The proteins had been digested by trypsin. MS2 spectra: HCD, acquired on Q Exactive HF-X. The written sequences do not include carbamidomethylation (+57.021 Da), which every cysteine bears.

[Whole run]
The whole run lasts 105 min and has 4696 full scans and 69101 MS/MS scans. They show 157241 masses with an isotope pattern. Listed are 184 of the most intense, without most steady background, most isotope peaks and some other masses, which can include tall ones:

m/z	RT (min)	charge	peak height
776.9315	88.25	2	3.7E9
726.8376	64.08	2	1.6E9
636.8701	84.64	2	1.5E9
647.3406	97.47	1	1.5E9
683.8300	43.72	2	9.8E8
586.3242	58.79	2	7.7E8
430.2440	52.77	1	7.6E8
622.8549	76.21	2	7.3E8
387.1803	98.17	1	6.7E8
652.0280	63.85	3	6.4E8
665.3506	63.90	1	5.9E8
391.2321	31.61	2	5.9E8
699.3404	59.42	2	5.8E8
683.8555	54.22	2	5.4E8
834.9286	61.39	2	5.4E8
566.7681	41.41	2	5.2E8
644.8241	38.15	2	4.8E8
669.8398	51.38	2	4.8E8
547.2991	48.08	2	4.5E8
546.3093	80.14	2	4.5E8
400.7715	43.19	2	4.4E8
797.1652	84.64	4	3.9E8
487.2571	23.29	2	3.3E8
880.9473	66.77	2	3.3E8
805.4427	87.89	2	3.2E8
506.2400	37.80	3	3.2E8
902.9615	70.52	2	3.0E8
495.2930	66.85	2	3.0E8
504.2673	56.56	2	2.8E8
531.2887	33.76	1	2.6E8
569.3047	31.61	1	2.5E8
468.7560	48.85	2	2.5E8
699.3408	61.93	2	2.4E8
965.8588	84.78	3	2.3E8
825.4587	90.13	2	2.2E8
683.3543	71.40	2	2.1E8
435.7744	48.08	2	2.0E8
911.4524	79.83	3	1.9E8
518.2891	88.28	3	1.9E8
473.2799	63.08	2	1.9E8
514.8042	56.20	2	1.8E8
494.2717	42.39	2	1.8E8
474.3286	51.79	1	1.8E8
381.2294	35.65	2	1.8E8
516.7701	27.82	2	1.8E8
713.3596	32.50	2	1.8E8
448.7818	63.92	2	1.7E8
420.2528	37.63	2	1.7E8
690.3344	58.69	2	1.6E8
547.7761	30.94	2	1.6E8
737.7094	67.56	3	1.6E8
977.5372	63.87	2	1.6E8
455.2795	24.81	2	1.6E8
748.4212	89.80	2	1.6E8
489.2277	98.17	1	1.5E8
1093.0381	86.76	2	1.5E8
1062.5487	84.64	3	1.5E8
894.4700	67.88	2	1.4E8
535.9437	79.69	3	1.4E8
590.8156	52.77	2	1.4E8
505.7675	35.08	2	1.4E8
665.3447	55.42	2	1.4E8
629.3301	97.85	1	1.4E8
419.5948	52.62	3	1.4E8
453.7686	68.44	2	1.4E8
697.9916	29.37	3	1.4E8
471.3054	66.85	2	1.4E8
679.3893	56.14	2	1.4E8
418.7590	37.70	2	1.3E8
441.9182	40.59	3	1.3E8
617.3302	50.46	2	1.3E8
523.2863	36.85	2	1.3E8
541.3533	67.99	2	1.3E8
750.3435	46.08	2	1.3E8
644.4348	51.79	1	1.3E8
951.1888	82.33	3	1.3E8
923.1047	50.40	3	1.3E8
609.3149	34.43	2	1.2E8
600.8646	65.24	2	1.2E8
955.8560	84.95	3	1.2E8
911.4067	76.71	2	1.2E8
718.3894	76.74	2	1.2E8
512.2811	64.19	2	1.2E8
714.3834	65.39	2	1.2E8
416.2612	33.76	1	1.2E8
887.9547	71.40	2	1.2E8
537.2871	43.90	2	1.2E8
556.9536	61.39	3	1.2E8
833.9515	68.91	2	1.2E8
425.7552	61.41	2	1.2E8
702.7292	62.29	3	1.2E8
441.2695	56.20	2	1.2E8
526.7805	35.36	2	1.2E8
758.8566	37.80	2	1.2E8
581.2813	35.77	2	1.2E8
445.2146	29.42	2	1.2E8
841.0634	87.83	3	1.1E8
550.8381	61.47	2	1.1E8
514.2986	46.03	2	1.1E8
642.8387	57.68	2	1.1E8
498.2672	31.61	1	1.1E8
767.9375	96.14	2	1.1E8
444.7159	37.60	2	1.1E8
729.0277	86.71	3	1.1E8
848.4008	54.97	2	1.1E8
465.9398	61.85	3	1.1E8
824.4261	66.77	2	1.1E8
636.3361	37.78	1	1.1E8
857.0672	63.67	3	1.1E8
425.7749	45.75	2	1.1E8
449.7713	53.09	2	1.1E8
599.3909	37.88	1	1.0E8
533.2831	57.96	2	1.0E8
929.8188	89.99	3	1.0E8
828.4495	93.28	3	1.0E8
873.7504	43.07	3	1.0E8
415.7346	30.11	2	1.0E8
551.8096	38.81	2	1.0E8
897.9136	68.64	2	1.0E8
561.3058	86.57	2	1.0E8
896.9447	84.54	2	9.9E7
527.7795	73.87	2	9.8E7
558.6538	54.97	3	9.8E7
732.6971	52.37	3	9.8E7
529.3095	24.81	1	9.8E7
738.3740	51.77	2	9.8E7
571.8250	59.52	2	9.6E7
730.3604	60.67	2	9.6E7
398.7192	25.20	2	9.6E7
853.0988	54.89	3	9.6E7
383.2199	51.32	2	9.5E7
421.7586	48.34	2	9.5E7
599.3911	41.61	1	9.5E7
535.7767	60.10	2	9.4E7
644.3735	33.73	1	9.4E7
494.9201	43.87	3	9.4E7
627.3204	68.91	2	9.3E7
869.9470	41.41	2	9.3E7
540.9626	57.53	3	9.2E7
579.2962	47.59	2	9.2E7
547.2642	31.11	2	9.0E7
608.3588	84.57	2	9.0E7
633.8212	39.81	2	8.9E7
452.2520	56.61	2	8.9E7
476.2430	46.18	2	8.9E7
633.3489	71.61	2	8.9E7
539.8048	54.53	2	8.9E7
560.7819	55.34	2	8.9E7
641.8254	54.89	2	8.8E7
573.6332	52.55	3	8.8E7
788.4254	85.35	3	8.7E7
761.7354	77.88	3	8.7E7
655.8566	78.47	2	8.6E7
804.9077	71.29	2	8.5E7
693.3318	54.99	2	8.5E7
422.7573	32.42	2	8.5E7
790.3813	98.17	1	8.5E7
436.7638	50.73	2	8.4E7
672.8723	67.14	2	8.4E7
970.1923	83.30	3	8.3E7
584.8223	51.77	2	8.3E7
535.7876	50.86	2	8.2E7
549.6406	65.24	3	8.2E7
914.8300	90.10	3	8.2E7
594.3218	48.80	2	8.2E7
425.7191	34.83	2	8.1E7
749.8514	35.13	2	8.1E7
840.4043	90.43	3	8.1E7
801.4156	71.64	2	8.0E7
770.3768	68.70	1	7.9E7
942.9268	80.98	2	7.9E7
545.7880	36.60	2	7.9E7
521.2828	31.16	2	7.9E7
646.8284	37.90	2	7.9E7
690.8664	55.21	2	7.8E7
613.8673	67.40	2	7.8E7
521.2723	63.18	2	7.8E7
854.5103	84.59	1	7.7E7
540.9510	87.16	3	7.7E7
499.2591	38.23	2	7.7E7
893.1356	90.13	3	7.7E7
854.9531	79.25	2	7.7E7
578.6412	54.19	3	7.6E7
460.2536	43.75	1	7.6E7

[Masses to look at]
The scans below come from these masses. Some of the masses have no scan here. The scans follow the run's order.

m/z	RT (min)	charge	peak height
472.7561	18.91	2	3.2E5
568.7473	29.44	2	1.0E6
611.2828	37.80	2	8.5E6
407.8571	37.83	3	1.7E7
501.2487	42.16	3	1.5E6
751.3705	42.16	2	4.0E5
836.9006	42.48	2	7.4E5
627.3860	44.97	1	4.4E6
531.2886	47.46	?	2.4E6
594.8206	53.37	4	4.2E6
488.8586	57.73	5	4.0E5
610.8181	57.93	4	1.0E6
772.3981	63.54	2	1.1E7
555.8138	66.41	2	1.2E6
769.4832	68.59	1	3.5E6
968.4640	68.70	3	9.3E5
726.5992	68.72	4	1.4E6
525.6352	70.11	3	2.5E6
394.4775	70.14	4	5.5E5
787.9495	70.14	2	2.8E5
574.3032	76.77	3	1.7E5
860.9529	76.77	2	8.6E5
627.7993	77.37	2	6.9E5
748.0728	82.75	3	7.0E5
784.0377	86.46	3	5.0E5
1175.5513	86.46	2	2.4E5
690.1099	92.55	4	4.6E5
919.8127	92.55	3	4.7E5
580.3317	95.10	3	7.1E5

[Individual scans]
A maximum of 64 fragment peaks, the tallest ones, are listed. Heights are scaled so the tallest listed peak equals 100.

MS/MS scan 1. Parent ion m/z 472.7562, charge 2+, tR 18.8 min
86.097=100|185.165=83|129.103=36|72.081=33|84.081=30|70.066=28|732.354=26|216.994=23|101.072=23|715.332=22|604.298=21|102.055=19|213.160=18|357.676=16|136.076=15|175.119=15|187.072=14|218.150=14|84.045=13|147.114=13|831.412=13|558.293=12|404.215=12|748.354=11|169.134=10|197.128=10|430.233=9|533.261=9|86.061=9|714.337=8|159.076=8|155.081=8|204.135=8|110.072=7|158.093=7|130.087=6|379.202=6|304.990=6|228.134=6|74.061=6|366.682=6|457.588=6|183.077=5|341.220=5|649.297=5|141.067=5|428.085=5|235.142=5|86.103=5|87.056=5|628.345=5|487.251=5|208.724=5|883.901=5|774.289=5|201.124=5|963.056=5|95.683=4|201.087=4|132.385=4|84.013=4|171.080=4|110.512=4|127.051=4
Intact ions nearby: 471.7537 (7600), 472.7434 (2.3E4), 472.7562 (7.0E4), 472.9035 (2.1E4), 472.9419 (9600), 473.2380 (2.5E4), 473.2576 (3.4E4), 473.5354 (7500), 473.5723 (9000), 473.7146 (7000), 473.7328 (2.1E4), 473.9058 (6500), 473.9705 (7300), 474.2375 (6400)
Proposed peptide: IVQAEGEAK
Match probability: 0.99
Marked peaks:
86.097 → Imm-L/I
185.165 → a(2)
129.103 → y(1)-H2O
72.081 → Imm-V
84.081 → Imm-K-NH3
732.354 → y(7)
101.072 → Imm-Q
715.332 → y(7)-NH3
604.298 → y(6)
102.055 → Imm-E
213.160 → b(2)
357.676 → y(7)-H2O++
187.072 → int EG
218.150 → y(2)
84.045 → Imm-E-H2O
147.114 → y(1)
831.412 → y(8)
404.215 → y(4)
533.261 → y(5)
714.337 → y(7)-H2O
159.076 → int EG-CO
130.087 → y(1)-NH3
228.134 → int VQ
366.682 → y(7)++
183.077 → int AE-H2O
341.220 → b(3)
201.124 → y(2)-NH3
201.087 → int AE

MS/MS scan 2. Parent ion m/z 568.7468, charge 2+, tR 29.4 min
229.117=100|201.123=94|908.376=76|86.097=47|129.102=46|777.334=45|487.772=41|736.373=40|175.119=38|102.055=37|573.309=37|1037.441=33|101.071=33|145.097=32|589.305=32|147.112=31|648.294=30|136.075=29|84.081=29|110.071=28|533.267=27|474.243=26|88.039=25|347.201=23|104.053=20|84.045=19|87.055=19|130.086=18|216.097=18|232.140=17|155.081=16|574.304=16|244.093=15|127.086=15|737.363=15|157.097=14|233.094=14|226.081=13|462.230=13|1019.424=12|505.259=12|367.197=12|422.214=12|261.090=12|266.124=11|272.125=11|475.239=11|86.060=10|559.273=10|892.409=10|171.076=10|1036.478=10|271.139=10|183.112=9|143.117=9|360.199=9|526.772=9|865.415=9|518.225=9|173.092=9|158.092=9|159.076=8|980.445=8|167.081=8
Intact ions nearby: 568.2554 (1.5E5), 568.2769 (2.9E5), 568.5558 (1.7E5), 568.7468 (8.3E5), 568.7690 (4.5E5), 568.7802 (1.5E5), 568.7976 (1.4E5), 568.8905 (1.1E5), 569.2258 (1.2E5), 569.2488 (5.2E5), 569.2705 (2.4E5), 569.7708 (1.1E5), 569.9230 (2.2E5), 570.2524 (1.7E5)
Proposed peptide: unassigned

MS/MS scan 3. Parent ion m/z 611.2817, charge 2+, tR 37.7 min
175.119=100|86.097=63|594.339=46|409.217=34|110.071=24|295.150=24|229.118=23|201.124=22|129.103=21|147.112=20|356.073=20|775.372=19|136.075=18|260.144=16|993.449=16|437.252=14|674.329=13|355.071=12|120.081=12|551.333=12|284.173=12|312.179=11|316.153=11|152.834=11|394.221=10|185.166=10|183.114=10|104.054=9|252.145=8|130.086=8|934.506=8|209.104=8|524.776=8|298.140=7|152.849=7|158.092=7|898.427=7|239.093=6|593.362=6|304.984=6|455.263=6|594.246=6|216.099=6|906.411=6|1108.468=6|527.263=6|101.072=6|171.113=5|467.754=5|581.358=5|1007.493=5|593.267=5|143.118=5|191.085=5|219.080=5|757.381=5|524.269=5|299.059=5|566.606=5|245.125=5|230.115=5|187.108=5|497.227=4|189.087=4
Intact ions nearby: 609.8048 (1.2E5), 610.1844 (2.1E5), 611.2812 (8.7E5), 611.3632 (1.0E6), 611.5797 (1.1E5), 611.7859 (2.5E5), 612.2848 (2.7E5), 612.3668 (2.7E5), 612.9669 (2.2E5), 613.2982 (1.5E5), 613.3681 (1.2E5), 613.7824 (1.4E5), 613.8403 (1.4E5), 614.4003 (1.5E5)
Proposed peptide: LDSMTFNEHK
Match probability: 0.99
Marked peaks:
86.097 → Imm-L/I
110.071 → Imm-H
229.118 → b(2)
201.124 → a(2)
129.103 → y(1)-H2O
147.112 → y(1)
775.372 → y(6)
993.449 → y(8)
674.329 → y(5)
120.081 → Imm-F
284.173 → y(2)
316.153 → b(3)
104.054 → Imm-M
130.086 → y(1)-NH3
298.140 → b(3)-H2O
906.411 → y(7)
1108.468 → y(9)
527.263 → y(4)
497.227 → y(8)++

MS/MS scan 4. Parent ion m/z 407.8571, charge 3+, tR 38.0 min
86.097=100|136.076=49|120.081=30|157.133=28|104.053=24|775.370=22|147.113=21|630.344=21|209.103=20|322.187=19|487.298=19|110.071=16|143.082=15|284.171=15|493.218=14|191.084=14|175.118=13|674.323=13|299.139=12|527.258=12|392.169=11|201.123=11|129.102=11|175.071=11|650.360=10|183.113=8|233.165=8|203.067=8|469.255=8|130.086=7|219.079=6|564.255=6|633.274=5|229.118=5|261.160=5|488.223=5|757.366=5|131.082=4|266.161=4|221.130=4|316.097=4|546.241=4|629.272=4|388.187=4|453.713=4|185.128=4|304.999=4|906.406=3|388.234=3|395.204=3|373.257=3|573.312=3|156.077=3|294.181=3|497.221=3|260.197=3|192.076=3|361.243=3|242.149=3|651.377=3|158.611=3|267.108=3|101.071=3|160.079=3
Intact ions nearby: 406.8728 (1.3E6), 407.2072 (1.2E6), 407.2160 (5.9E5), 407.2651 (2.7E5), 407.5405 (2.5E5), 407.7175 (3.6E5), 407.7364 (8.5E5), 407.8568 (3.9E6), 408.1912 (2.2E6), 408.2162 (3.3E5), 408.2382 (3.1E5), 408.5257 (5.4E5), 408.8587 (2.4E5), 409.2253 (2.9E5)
Same neutral mass as scan 3, in a different charge state and at about the same time. The peaks in common include that scan's b(2), y(1), y(2), y(4), y(5), y(6), y(7) and y(8)++.
Proposed peptide: LDSMTFNEHK
Match probability: 0.99
Marked peaks:
86.097 → Imm-L/I
120.081 → Imm-F
104.053 → Imm-M
775.370 → y(6)
147.113 → y(1)
110.071 → Imm-H
284.171 → y(2)
191.084 → int SM-CO
674.323 → y(5)
527.258 → y(4)
201.123 → a(2)
129.102 → y(1)-H2O
175.071 → int DS-CO
203.067 → int DS
130.086 → y(1)-NH3
219.079 → int SM
229.118 → b(2)
488.223 → y(8)-H2O++
757.366 → y(6)-H2O
266.161 → y(2)-H2O
388.187 → y(6)++
453.713 → y(7)++
906.406 → y(7)
395.204 → y(3)-H2O
497.221 → y(8)++
267.108 → int EH

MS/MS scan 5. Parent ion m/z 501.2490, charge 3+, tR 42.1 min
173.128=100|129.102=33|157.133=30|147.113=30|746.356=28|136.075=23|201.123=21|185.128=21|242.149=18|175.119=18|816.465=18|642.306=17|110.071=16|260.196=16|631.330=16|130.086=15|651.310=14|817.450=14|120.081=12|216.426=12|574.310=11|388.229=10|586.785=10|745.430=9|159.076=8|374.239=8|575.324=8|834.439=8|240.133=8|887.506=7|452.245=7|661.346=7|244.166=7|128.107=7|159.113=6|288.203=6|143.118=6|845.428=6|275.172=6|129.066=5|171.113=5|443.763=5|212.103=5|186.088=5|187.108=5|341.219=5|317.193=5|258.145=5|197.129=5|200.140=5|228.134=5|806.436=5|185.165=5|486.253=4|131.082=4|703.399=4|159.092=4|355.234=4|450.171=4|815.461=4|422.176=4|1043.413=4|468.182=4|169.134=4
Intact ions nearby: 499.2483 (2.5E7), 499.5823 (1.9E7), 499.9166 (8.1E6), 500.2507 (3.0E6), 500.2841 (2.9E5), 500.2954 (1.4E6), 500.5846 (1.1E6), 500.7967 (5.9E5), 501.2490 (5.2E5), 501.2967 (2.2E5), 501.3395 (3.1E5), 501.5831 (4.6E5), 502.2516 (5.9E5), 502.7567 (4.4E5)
Proposed peptide: TVEGSGHMESINIK
Match probability: 0.99
Marked peaks:
173.128 → a(2)
129.102 → y(1)-H2O
147.113 → y(1)
201.123 → b(2)
642.306 → y(12)-H2O++
110.071 → Imm-H
260.196 → y(2)
130.086 → y(1)-NH3
651.310 → y(12)++
586.785 → y(11)++
374.239 → y(3)
834.439 → y(7)
244.166 → y(4)++
341.219 → int INI
486.253 → y(8)++
703.399 → y(6)

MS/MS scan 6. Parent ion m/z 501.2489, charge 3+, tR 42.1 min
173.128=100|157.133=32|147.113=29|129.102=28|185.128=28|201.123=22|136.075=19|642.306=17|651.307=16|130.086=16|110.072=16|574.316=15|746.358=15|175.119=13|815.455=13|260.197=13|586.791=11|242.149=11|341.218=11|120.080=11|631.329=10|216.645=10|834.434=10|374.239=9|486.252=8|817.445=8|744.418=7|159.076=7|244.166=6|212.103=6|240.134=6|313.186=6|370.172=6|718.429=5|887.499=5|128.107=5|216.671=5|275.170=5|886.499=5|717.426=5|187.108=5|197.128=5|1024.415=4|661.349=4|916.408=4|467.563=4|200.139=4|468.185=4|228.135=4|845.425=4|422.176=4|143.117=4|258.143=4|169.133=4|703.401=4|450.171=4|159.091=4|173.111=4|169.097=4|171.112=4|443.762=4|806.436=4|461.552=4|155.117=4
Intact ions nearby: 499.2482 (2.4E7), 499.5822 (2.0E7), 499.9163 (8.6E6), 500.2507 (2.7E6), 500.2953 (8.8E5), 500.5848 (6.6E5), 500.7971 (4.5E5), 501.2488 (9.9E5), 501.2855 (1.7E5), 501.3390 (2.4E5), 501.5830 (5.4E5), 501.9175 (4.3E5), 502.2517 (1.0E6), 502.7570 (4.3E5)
The same precursor as scan 5 and at about the same time. The peaks in common include scan 5's y(2), y(3), y(4)++, y(6), y(7), y(8)++, y(11)++ and y(12)++.
Proposed peptide: TVEGSGHMESINIK
Match probability: 0.99
Marked peaks:
173.128 → a(2)
147.113 → y(1)
129.102 → y(1)-H2O
201.123 → b(2)
642.306 → y(12)-H2O++
651.307 → y(12)++
130.086 → y(1)-NH3
110.072 → Imm-H
260.197 → y(2)
586.791 → y(11)++
341.218 → int INI
834.434 → y(7)
374.239 → y(3)
486.252 → y(8)++
244.166 → y(4)++
467.563 → y(13)+++
200.139 → int IN-CO
228.135 → int IN
703.401 → y(6)

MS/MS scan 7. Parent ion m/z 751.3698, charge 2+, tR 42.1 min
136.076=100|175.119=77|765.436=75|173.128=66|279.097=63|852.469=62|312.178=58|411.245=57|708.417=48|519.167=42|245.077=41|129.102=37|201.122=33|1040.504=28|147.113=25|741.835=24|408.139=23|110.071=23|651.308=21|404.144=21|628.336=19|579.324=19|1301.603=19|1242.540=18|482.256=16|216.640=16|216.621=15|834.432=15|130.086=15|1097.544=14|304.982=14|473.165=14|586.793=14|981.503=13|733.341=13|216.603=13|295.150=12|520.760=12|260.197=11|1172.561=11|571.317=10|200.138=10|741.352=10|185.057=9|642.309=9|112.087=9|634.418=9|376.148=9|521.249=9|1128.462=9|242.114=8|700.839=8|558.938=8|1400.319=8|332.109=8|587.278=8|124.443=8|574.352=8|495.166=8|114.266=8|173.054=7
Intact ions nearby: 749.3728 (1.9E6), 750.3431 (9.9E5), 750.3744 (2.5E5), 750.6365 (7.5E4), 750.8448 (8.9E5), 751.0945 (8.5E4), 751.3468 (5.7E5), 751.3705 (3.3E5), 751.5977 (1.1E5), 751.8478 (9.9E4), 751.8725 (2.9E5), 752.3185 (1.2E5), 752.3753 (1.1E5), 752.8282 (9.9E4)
The same neutral mass as scan 5, at another charge and at about the same time. Recurring here: scan 5's b(2), y(1), y(2), y(7), y(11)++ and y(12)++.
Proposed peptide: TVEGSGHMESINIK
Match probability: 0.99
Marked peaks:
173.128 → a(2)
129.102 → y(1)-H2O
201.122 → b(2)
147.113 → y(1)
110.071 → Imm-H
651.308 → y(12)++
1301.603 → y(12)
1242.540 → b(12)
834.432 → y(7)
130.086 → y(1)-NH3
1097.544 → y(10)-H2O
586.793 → y(11)++
260.197 → y(2)
1172.561 → y(11)
642.309 → y(12)-H2O++
700.839 → y(13)++
574.352 → y(5)

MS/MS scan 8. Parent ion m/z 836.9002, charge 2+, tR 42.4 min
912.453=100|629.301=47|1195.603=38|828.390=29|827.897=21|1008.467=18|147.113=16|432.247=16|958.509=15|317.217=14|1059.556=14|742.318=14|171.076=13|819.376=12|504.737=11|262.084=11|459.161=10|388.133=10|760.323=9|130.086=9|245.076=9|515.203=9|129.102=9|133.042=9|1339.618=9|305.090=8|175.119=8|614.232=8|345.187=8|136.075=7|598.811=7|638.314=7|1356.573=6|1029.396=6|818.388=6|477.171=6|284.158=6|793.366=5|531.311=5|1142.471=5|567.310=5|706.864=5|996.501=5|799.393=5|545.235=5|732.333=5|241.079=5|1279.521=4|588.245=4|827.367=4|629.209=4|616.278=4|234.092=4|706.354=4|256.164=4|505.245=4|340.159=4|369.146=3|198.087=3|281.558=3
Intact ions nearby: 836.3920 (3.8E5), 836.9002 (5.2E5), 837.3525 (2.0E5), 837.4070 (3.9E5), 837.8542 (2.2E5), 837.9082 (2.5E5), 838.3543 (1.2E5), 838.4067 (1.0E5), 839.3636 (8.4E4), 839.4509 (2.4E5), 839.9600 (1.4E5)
Proposed peptide: CTSQHTGQELVDGIK
Match probability: 0.99
Marked peaks:
828.390 → parent-NH3++
827.897 → parent-H2O++
147.113 → y(1)
432.247 → y(4)
958.509 → y(9)
317.217 → y(3)
1059.556 → y(10)
262.084 → b(2)
459.161 → b(4)-H2O
130.086 → y(1)-NH3
515.203 → b(9)++
129.102 → y(1)-H2O
133.042 → a(1)
614.232 → b(5)
598.811 → y(11)++
1356.573 → b(12)
1029.396 → b(9)
477.171 → b(4)
531.311 → y(5)
1142.471 → b(10)
234.092 → a(2)
706.354 → y(13)++

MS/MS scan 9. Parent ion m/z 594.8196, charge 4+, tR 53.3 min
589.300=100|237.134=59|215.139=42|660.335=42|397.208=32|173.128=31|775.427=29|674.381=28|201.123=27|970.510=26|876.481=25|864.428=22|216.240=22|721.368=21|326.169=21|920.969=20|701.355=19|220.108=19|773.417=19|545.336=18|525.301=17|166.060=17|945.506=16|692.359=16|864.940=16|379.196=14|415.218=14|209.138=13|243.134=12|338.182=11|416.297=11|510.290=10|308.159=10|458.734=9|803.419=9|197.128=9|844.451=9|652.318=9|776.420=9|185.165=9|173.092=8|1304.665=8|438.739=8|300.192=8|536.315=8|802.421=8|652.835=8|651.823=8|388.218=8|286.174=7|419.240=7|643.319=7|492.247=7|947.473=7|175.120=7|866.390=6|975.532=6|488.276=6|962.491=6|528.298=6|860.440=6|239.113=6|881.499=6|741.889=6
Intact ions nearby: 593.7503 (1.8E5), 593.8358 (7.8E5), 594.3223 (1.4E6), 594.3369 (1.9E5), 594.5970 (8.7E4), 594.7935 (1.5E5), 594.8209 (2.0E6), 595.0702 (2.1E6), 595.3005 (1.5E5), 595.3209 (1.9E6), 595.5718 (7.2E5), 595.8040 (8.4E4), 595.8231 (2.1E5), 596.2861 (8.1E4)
Proposed peptide: no peptide assigned

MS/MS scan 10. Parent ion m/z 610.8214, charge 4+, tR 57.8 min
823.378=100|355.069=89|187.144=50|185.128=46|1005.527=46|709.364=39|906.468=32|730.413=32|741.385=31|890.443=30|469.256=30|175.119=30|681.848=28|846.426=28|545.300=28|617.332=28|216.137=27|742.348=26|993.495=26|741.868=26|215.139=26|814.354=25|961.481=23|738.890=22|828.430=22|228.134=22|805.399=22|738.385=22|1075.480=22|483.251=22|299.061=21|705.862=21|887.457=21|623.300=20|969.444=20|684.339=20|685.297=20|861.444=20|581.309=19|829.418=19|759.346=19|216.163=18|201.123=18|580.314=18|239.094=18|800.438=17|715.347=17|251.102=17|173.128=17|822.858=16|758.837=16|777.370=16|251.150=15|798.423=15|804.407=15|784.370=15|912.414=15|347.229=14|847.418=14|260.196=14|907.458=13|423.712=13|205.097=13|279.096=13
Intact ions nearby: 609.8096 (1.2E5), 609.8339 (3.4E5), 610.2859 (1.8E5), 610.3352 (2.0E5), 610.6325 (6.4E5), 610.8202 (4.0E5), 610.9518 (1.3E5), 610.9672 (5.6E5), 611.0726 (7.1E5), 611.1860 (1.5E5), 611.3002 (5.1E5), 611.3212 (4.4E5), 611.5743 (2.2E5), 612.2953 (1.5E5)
Proposed peptide: FDRPAQLHLGFQALHEYNKR
Match probability: 0.99
Marked peaks:
709.364 → y(5)
741.385 → b(13)++
175.119 → y(1)
681.848 → y(11)++
846.426 → y(6)
738.890 → y(12)++ M+1
828.430 → b(7)
738.385 → y(12)++
483.251 → b(8)++
705.862 → b(12)++
580.314 → y(4)
800.438 → a(7)
715.347 → b(6)
423.712 → y(6)++

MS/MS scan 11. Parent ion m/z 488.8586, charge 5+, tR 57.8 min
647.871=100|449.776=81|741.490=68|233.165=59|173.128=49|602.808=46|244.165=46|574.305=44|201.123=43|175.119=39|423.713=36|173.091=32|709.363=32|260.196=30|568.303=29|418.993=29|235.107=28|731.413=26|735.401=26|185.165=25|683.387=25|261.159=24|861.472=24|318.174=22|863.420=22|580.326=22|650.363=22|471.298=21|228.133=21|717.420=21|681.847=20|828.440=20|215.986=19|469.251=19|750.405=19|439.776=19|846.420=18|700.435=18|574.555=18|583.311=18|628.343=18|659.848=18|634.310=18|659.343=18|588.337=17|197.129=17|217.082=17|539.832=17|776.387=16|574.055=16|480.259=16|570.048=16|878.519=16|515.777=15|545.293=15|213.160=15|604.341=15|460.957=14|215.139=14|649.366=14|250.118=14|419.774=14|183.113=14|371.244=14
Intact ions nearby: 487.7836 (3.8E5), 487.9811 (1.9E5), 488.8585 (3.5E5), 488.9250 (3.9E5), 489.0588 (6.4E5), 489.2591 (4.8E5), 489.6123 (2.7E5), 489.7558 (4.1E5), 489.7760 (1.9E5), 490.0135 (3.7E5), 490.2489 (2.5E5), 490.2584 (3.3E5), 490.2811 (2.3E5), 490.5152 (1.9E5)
The same neutral mass as scan 10, in a different charge state and at about the same time. Shared peaks include that scan's b(7), y(1), y(4), y(5), y(6), y(6)++ and y(11)++.
Proposed peptide: FDRPAQLHLGFQALHEYNKR
Match probability: 0.90
Marked peaks:
175.119 → y(1)
423.713 → y(6)++
709.363 → y(5)
568.303 → b(10)++
235.107 → a(2)
580.326 → y(4)
681.847 → y(11)++
828.440 → b(7)
846.420 → y(6)
480.259 → y(7)++
515.777 → y(8)++
250.118 → b(4)-NH3++

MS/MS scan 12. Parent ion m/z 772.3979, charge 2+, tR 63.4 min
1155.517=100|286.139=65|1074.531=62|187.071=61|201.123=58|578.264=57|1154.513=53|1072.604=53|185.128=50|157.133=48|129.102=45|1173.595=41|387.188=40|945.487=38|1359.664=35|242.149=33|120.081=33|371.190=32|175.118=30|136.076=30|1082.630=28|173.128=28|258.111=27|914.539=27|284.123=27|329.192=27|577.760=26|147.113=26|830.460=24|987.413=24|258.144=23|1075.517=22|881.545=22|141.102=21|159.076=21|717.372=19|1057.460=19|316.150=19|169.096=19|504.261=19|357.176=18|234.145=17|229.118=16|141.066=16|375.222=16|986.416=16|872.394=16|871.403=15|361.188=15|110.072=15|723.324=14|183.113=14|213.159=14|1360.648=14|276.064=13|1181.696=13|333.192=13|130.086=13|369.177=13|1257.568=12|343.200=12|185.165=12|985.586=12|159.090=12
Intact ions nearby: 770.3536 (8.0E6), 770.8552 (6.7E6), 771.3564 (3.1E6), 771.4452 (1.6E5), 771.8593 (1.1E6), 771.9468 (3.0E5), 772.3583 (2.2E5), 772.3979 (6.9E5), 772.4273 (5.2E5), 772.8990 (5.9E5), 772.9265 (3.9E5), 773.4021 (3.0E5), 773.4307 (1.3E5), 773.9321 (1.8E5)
Proposed peptide: LAGEVEDLNVELDK
Match probability: 0.99
Marked peaks:
286.139 → int GEV
1074.531 → y(9)
185.128 → b(2)
157.133 → a(2)
129.102 → y(1)-H2O
1173.595 → y(10)
945.487 → y(8)
1359.664 → y(12)
242.149 → b(3)
371.190 → b(4)
147.113 → y(1)
830.460 → y(7)
717.372 → y(6)
504.261 → y(4)
357.176 → int AGEV
375.222 → y(3)
130.086 → y(1)-NH3

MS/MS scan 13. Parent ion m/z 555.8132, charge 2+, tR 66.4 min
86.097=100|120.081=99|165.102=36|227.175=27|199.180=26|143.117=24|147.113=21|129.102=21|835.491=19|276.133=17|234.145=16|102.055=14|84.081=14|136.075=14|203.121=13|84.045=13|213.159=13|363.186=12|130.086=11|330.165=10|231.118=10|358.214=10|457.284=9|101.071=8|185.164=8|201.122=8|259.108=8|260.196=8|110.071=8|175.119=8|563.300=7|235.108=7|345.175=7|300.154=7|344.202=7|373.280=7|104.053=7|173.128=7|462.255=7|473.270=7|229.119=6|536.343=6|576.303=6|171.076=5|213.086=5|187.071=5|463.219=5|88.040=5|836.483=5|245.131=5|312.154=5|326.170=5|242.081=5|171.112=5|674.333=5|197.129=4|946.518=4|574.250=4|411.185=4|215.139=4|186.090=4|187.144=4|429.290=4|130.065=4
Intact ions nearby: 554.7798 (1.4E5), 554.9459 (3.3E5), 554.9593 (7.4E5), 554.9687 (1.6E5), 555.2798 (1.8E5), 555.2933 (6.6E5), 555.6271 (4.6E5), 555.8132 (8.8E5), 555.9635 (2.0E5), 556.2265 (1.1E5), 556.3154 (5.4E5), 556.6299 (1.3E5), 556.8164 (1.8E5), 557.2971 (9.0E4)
Proposed peptide: FQAEVYILK
Match probability: 0.99
Marked peaks:
86.097 → Imm-L/I
120.081 → Imm-F
227.175 → int IL
199.180 → int IL-CO
147.113 → y(1)
129.102 → y(1)-H2O
835.491 → y(7)
276.133 → b(2)
102.055 → Imm-E
84.081 → Imm-K-NH3
136.075 → Imm-Y
84.045 → Imm-E-H2O
130.086 → y(1)-NH3
101.071 → Imm-Q
201.122 → int EV-CO
259.108 → b(2)-NH3
260.196 → y(2)
300.154 → int AEV
373.280 → y(3)
473.270 → y(8)-H2O++
229.119 → int EV
536.343 → y(4)
463.219 → int AEVY

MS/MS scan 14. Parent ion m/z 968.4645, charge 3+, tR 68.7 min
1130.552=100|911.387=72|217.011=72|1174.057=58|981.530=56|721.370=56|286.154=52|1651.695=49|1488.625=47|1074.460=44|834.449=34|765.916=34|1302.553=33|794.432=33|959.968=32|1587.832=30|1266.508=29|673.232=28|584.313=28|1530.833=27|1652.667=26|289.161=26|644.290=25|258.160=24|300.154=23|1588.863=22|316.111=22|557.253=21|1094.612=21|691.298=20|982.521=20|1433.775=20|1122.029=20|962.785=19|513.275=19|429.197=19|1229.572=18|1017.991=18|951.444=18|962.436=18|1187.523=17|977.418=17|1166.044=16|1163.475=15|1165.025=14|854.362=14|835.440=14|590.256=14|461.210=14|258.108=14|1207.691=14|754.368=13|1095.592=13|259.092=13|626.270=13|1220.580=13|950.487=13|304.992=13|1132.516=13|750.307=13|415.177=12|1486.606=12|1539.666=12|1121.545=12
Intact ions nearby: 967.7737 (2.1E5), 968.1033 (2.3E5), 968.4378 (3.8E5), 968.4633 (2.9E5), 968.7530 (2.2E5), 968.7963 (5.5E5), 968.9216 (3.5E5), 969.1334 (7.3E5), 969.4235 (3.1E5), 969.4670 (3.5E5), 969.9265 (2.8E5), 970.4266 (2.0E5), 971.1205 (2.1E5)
Proposed peptide: IGEEQSPEDSEDGPPELLFIHAGHTAK
Match probability: 0.99
Marked peaks:
1130.552 → y(21)++
1174.057 → y(22)++
981.530 → y(9)
721.370 → y(7)
834.449 → y(8)
765.916 → y(14)++
794.432 → y(15)++
959.968 → y(18)++
1587.832 → y(15)
673.232 → int PEDSED
584.313 → y(6)
1530.833 → y(14)
644.290 → b(6)
300.154 → b(3)
316.111 → int GEE
557.253 → b(5)
1094.612 → y(10)
1433.775 → y(13)
1122.029 → y(21)-NH3++
962.785 → parent-NH3+++
513.275 → y(5)
429.197 → b(4)
1229.572 → y(23)-NH3++
962.436 → parent-H2O+++
1187.523 → b(22)-NH3++
258.108 → int EQ
1207.691 → y(11)
259.092 → int EE
626.270 → b(6)-H2O
1121.545 → y(21)-H2O++

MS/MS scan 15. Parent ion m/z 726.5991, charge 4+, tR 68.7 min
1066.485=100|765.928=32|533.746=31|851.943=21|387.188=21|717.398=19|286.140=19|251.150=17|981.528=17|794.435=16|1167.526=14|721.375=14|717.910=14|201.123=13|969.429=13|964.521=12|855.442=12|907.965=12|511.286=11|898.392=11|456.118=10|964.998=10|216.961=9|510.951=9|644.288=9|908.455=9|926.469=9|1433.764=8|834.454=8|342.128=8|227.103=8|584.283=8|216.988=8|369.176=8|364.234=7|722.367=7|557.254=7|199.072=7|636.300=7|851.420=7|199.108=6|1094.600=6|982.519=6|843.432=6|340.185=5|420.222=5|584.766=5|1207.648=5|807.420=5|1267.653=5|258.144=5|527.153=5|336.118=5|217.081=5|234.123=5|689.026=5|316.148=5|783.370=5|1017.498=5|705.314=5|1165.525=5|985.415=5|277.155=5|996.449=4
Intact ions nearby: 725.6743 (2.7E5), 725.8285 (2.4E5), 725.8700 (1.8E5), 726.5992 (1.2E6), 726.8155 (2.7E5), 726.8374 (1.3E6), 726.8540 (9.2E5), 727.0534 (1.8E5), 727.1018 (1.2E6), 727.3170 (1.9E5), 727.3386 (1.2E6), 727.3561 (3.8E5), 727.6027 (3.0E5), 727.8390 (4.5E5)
The same neutral mass as scan 14, in a different charge state and at about the same time. The peaks in common include scan 14's b(6), y(7), y(8), y(9), y(10), y(13), y(14)++ and y(15)++.
Proposed peptide: IGEEQSPEDSEDGPPELLFIHAGHTAK
Match probability: 0.90
Marked peaks:
765.928 → y(14)++
851.943 → y(16)++
717.398 → y(13)++
981.528 → y(9)
794.435 → y(15)++
721.375 → y(7)
201.123 → y(2)-NH3
907.965 → y(17)-NH3++
511.286 → y(14)+++ M+1
510.951 → y(14)+++
644.288 → b(6)
1433.764 → y(13)
834.454 → y(8)
342.128 → int PED
557.254 → b(5)
1094.600 → y(10)
843.432 → y(16)-NH3++
340.185 → int PEL
1017.498 → y(19)++
985.415 → b(9)

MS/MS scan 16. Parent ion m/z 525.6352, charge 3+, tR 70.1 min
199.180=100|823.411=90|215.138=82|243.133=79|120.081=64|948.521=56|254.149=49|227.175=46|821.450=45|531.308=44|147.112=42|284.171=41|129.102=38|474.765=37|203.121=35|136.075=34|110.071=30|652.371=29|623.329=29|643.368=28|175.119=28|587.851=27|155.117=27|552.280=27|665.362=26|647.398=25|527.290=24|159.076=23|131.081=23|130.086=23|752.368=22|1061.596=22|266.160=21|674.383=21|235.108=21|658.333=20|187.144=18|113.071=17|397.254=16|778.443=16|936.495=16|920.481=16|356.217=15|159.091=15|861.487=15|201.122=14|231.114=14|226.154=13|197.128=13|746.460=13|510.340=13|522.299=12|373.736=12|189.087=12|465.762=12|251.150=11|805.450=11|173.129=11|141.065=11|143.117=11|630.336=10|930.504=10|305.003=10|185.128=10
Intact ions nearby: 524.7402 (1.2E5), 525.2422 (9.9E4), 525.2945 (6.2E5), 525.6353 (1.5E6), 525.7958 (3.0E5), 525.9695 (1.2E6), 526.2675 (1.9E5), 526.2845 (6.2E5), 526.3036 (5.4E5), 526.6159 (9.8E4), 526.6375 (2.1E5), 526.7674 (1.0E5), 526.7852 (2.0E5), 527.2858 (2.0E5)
Proposed peptide: GTIEILSDVHLIHK
Match probability: 0.99
Marked peaks:
948.521 → y(8)
254.149 → b(3)-H2O
531.308 → y(9)++
147.112 → y(1)
284.171 → y(2)
129.102 → y(1)-H2O
474.765 → y(8)++
110.071 → Imm-H
652.371 → y(11)++
643.368 → y(11)-H2O++
587.851 → y(10)++
647.398 → y(5)
159.076 → b(2)
131.081 → a(2)
130.086 → y(1)-NH3
266.160 → y(2)-H2O
397.254 → y(3)
356.217 → int IEI
861.487 → y(7)
746.460 → y(6)
510.340 → y(4)
522.299 → y(9)-H2O++
373.736 → y(6)++
465.762 → y(8)-H2O++
141.065 → b(2)-H2O
930.504 → y(8)-H2O

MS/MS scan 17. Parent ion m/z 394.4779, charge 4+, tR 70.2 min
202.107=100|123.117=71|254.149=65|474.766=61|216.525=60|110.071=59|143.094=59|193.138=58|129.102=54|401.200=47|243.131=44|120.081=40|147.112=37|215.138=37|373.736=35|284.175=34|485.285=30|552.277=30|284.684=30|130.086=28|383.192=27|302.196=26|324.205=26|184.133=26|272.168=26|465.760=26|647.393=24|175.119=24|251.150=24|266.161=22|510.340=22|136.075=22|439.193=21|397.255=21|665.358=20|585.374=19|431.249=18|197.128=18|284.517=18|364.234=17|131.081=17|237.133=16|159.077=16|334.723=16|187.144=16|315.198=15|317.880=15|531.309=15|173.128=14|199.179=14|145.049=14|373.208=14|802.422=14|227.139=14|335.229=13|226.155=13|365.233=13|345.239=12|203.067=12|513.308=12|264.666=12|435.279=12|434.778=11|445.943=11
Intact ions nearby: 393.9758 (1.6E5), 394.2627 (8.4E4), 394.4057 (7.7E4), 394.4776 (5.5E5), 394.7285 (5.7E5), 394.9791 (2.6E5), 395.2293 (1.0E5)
Same neutral mass as scan 16, at another charge and at about the same time. Shared peaks include scan 16's y(1), y(2), y(3), y(4), y(5), y(6)++, y(8)++ and y(9)++.
Proposed peptide: GTIEILSDVHLIHK
Match probability: 0.99
Marked peaks:
254.149 → b(3)-H2O
474.766 → y(8)++
110.071 → Imm-H
129.102 → y(1)-H2O
401.200 → b(4)
147.112 → y(1)
373.736 → y(6)++
284.175 → y(2)
130.086 → y(1)-NH3
383.192 → b(4)-H2O
324.205 → y(5)++
465.760 → y(8)-H2O++
647.393 → y(5)
266.161 → y(2)-H2O
510.340 → y(4)
439.193 → int SDVH
397.255 → y(3)
431.249 → y(7)++
364.234 → int HLI
131.081 → a(2)
159.077 → b(2)
531.309 → y(9)++
373.208 → a(4)

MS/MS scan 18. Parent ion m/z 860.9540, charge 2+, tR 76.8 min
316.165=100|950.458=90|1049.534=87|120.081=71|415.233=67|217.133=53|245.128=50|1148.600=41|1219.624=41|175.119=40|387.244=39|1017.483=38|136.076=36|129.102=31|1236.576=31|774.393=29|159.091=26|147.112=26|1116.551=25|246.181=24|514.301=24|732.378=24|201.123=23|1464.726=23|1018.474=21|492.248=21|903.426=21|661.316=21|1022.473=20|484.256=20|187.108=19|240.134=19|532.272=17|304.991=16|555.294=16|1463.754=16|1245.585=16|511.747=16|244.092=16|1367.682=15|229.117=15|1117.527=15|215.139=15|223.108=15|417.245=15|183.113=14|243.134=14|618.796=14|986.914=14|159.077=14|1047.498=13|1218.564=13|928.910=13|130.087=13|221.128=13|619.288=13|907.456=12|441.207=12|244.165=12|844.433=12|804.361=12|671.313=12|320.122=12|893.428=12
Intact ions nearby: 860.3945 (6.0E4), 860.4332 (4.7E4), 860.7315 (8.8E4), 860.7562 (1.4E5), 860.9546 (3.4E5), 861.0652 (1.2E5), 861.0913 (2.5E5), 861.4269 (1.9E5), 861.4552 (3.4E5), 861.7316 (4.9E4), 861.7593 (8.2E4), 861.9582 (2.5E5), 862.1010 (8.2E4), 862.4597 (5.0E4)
Proposed peptide: ASVPFAVVGSNTVMDVK
Match probability: 0.99
Marked peaks:
316.165 → int PFA
950.458 → y(9)
1049.534 → y(10)
120.081 → Imm-F
415.233 → int VPFA
1148.600 → y(11)
1219.624 → y(12)
129.102 → y(1)-H2O
147.112 → y(1)
246.181 → y(2)
514.301 → int PFAVV
732.378 → y(14)++
492.248 → y(4)
484.256 → b(5)-H2O
240.134 → b(3)-H2O
555.294 → b(6)-H2O
1463.754 → y(14)
159.077 → b(2)
130.087 → y(1)-NH3
893.428 → y(8)

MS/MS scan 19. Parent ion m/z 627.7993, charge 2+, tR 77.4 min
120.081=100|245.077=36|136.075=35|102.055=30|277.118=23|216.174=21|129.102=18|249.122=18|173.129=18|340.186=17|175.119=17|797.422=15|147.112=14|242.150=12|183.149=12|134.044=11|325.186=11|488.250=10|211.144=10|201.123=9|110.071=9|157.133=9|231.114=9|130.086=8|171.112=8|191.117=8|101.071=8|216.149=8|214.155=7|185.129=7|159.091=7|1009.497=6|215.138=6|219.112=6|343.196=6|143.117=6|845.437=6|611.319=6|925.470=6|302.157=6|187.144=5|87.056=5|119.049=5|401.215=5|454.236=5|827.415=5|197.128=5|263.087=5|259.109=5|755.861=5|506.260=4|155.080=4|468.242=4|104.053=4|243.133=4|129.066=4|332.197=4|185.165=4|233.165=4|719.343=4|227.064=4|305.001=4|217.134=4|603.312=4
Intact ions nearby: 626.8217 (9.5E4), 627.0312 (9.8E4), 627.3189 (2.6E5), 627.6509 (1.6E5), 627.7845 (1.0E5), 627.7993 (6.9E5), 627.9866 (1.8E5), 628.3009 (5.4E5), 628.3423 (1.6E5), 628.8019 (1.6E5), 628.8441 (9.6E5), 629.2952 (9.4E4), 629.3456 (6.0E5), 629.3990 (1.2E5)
Proposed peptide: QITYPLEFED
Match probability: 0.99
Marked peaks:
120.081 → Imm-F
245.077 → y(2)-H2O
136.075 → Imm-Y
102.055 → Imm-E
340.186 → int PLE
242.150 → b(2)
134.044 → y(1)
325.186 → b(3)-H2O
488.250 → b(4)-H2O
101.071 → a(1)
214.155 → a(2)
343.196 → b(3)
845.437 → b(7)
263.087 → y(2)
506.260 → b(4)
603.312 → b(5)

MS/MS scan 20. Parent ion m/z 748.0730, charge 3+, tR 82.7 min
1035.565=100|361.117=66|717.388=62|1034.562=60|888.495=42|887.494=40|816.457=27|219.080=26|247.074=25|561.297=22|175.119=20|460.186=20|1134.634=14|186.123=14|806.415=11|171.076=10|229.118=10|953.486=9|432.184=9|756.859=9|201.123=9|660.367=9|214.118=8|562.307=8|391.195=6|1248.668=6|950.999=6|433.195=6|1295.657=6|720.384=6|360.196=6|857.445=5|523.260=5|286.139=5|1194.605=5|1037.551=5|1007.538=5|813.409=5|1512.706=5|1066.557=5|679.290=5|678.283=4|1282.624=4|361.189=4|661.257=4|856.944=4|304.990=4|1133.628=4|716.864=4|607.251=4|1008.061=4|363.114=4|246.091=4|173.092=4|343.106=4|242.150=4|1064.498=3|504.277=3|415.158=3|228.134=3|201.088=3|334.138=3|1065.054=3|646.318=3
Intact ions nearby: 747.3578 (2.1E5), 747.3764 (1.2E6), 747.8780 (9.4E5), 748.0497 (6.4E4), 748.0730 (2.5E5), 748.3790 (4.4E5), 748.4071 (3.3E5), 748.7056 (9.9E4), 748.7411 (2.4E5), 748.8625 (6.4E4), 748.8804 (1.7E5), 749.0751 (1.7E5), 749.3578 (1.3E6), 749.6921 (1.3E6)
Proposed peptide: IDLGLQVAHTQLFSPVYGGAR
Match probability: 0.99
Marked peaks:
1034.562 → b(20)++
175.119 → y(1)
806.415 → y(8)
229.118 → b(2)
953.486 → y(9)
201.123 → a(2)
950.999 → y(18)++
1295.657 → y(12)
360.196 → y(4)
857.445 → y(16)-NH3++
523.260 → y(5)
286.139 → int DLG
1194.605 → y(11)
1007.538 → y(19)++
1066.557 → y(10)
856.944 → y(16)-H2O++
716.864 → y(13)++
1065.054 → y(20)++

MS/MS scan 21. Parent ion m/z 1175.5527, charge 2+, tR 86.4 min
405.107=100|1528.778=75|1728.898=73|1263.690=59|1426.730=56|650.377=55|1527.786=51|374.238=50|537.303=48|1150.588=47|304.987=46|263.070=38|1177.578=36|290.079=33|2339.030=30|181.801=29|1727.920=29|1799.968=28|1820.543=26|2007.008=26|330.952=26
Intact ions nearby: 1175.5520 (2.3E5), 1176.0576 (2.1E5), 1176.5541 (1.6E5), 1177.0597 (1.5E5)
Proposed peptide: CEDMASLTYLN(deam)EASILYNLK via the M+1 peak
Match probability: 0.85
Marked peaks:
405.107 → b(3)
650.377 → y(5)
374.238 → y(3)
537.303 → y(4)
290.079 → b(2)

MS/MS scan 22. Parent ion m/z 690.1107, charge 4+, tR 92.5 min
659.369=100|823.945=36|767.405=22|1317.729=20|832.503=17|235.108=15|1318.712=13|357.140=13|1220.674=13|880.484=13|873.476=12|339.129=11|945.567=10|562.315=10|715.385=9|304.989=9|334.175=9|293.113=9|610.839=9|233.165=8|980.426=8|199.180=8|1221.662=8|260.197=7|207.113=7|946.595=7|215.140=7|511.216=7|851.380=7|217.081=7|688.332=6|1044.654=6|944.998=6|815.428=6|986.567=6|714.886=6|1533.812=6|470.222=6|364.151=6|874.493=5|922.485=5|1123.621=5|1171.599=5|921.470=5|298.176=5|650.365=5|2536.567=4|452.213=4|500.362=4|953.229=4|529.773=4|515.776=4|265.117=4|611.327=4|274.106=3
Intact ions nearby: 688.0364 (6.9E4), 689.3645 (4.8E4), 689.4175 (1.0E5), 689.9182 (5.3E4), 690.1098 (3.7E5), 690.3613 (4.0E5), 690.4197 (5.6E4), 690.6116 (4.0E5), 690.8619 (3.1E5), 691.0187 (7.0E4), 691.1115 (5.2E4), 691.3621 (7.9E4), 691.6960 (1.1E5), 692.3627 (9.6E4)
Proposed peptide: GDTTIFAYEIISEPPHLFELSHIK
Match probability: 0.90
Marked peaks:
659.369 → y(11)++
823.945 → y(14)++
767.405 → y(13)++
1317.729 → y(11)
235.108 → int AY
357.140 → b(4)-H2O
1220.674 → y(10)
880.484 → y(15)++
873.476 → y(7)
562.315 → y(9)++
715.385 → y(12)-NH3++
293.113 → int YE
610.839 → y(10)++
980.426 → b(9)-H2O
260.197 → y(2)
207.113 → int AY-CO
215.140 → int TI
511.216 → int FAYE
851.380 → b(8)-H2O
217.081 → int DT
688.332 → b(7)-H2O
944.998 → y(16)++
815.428 → y(14)-NH3++
986.567 → y(8)
714.886 → y(12)-H2O++
1533.812 → y(13)
470.222 → b(5)-H2O
364.151 → int AYE
1123.621 → y(9)
650.365 → y(11)-H2O++
265.117 → int YE-CO
274.106 → b(3)

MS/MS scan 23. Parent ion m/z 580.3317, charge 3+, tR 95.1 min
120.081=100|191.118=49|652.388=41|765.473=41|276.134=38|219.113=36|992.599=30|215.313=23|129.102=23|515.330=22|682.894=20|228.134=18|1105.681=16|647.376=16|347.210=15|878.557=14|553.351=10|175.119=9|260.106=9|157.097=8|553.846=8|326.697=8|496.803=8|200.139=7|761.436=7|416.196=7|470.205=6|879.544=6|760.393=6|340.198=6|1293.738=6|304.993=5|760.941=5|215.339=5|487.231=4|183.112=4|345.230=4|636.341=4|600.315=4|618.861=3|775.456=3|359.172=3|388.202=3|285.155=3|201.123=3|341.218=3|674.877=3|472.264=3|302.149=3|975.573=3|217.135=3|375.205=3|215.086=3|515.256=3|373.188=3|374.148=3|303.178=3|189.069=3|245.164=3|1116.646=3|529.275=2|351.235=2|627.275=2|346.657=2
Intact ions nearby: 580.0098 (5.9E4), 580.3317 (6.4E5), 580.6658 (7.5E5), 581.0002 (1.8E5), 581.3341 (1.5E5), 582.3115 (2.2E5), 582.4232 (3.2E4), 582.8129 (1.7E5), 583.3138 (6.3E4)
Proposed peptide: FAGVAGMINILHGLGLR
Match probability: 0.99
Marked peaks:
120.081 → Imm-F
191.118 → a(2)
652.388 → y(6)
765.473 → y(7)
276.134 → b(3)
219.113 → b(2)
992.599 → y(9)
129.102 → int GV-CO
515.330 → y(5)
682.894 → y(13)++
228.134 → int IN
1105.681 → y(10)
647.376 → y(12)++
347.210 → a(4)
878.557 → y(8)
175.119 → y(1)
260.106 → int AGM
157.097 → int GV
326.697 → y(6)++
496.803 → y(9)++
200.139 → int IN-CO
761.436 → y(15)++ M+1
416.196 → int GMIN
1293.738 → y(12)
760.941 → y(15)++
618.861 → y(11)++
359.172 → int MIN
285.155 → int GVAG
341.218 → int INI
975.573 → y(9)-NH3
375.205 → b(4)
373.188 → int AGMI
189.069 → int GM

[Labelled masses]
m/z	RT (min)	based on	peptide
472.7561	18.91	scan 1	IVQAEGEAK
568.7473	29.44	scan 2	unknown
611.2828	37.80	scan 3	LDSMTFNEHK
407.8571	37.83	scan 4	LDSMTFNEHK
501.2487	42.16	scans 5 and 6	TVEGSGHMESINIK
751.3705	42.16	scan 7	TVEGSGHMESINIK
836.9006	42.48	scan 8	CTSQHTGQELVDGIK
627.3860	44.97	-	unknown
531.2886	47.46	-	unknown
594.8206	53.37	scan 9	unknown
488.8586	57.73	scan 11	FDRPAQLHLGFQALHEYNKR
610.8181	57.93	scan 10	FDRPAQLHLGFQALHEYNKR
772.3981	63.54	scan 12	LAGEVEDLNVELDK
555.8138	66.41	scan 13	FQAEVYILK
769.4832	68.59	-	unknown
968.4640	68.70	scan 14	IGEEQSPEDSEDGPPELLFIHAGHTAK
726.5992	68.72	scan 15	IGEEQSPEDSEDGPPELLFIHAGHTAK
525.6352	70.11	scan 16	GTIEILSDVHLIHK
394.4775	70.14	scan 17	GTIEILSDVHLIHK
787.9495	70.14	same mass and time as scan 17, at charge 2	GTIEILSDVHLIHK
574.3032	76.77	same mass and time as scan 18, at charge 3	ASVPFAVVGSNTVMDVK
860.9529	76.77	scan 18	ASVPFAVVGSNTVMDVK
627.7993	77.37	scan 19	QITYPLEFED
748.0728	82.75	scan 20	IDLGLQVAHTQLFSPVYGGAR
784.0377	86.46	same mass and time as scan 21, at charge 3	CEDMASLTYLN(deam)EASILYNLK via the M+1 peak
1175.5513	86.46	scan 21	CEDMASLTYLN(deam)EASILYNLK via the M+1 peak
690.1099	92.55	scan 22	GDTTIFAYEIISEPPHLFELSHIK
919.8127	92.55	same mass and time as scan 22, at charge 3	GDTTIFAYEIISEPPHLFELSHIK
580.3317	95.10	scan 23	FAGVAGMINILHGLGLR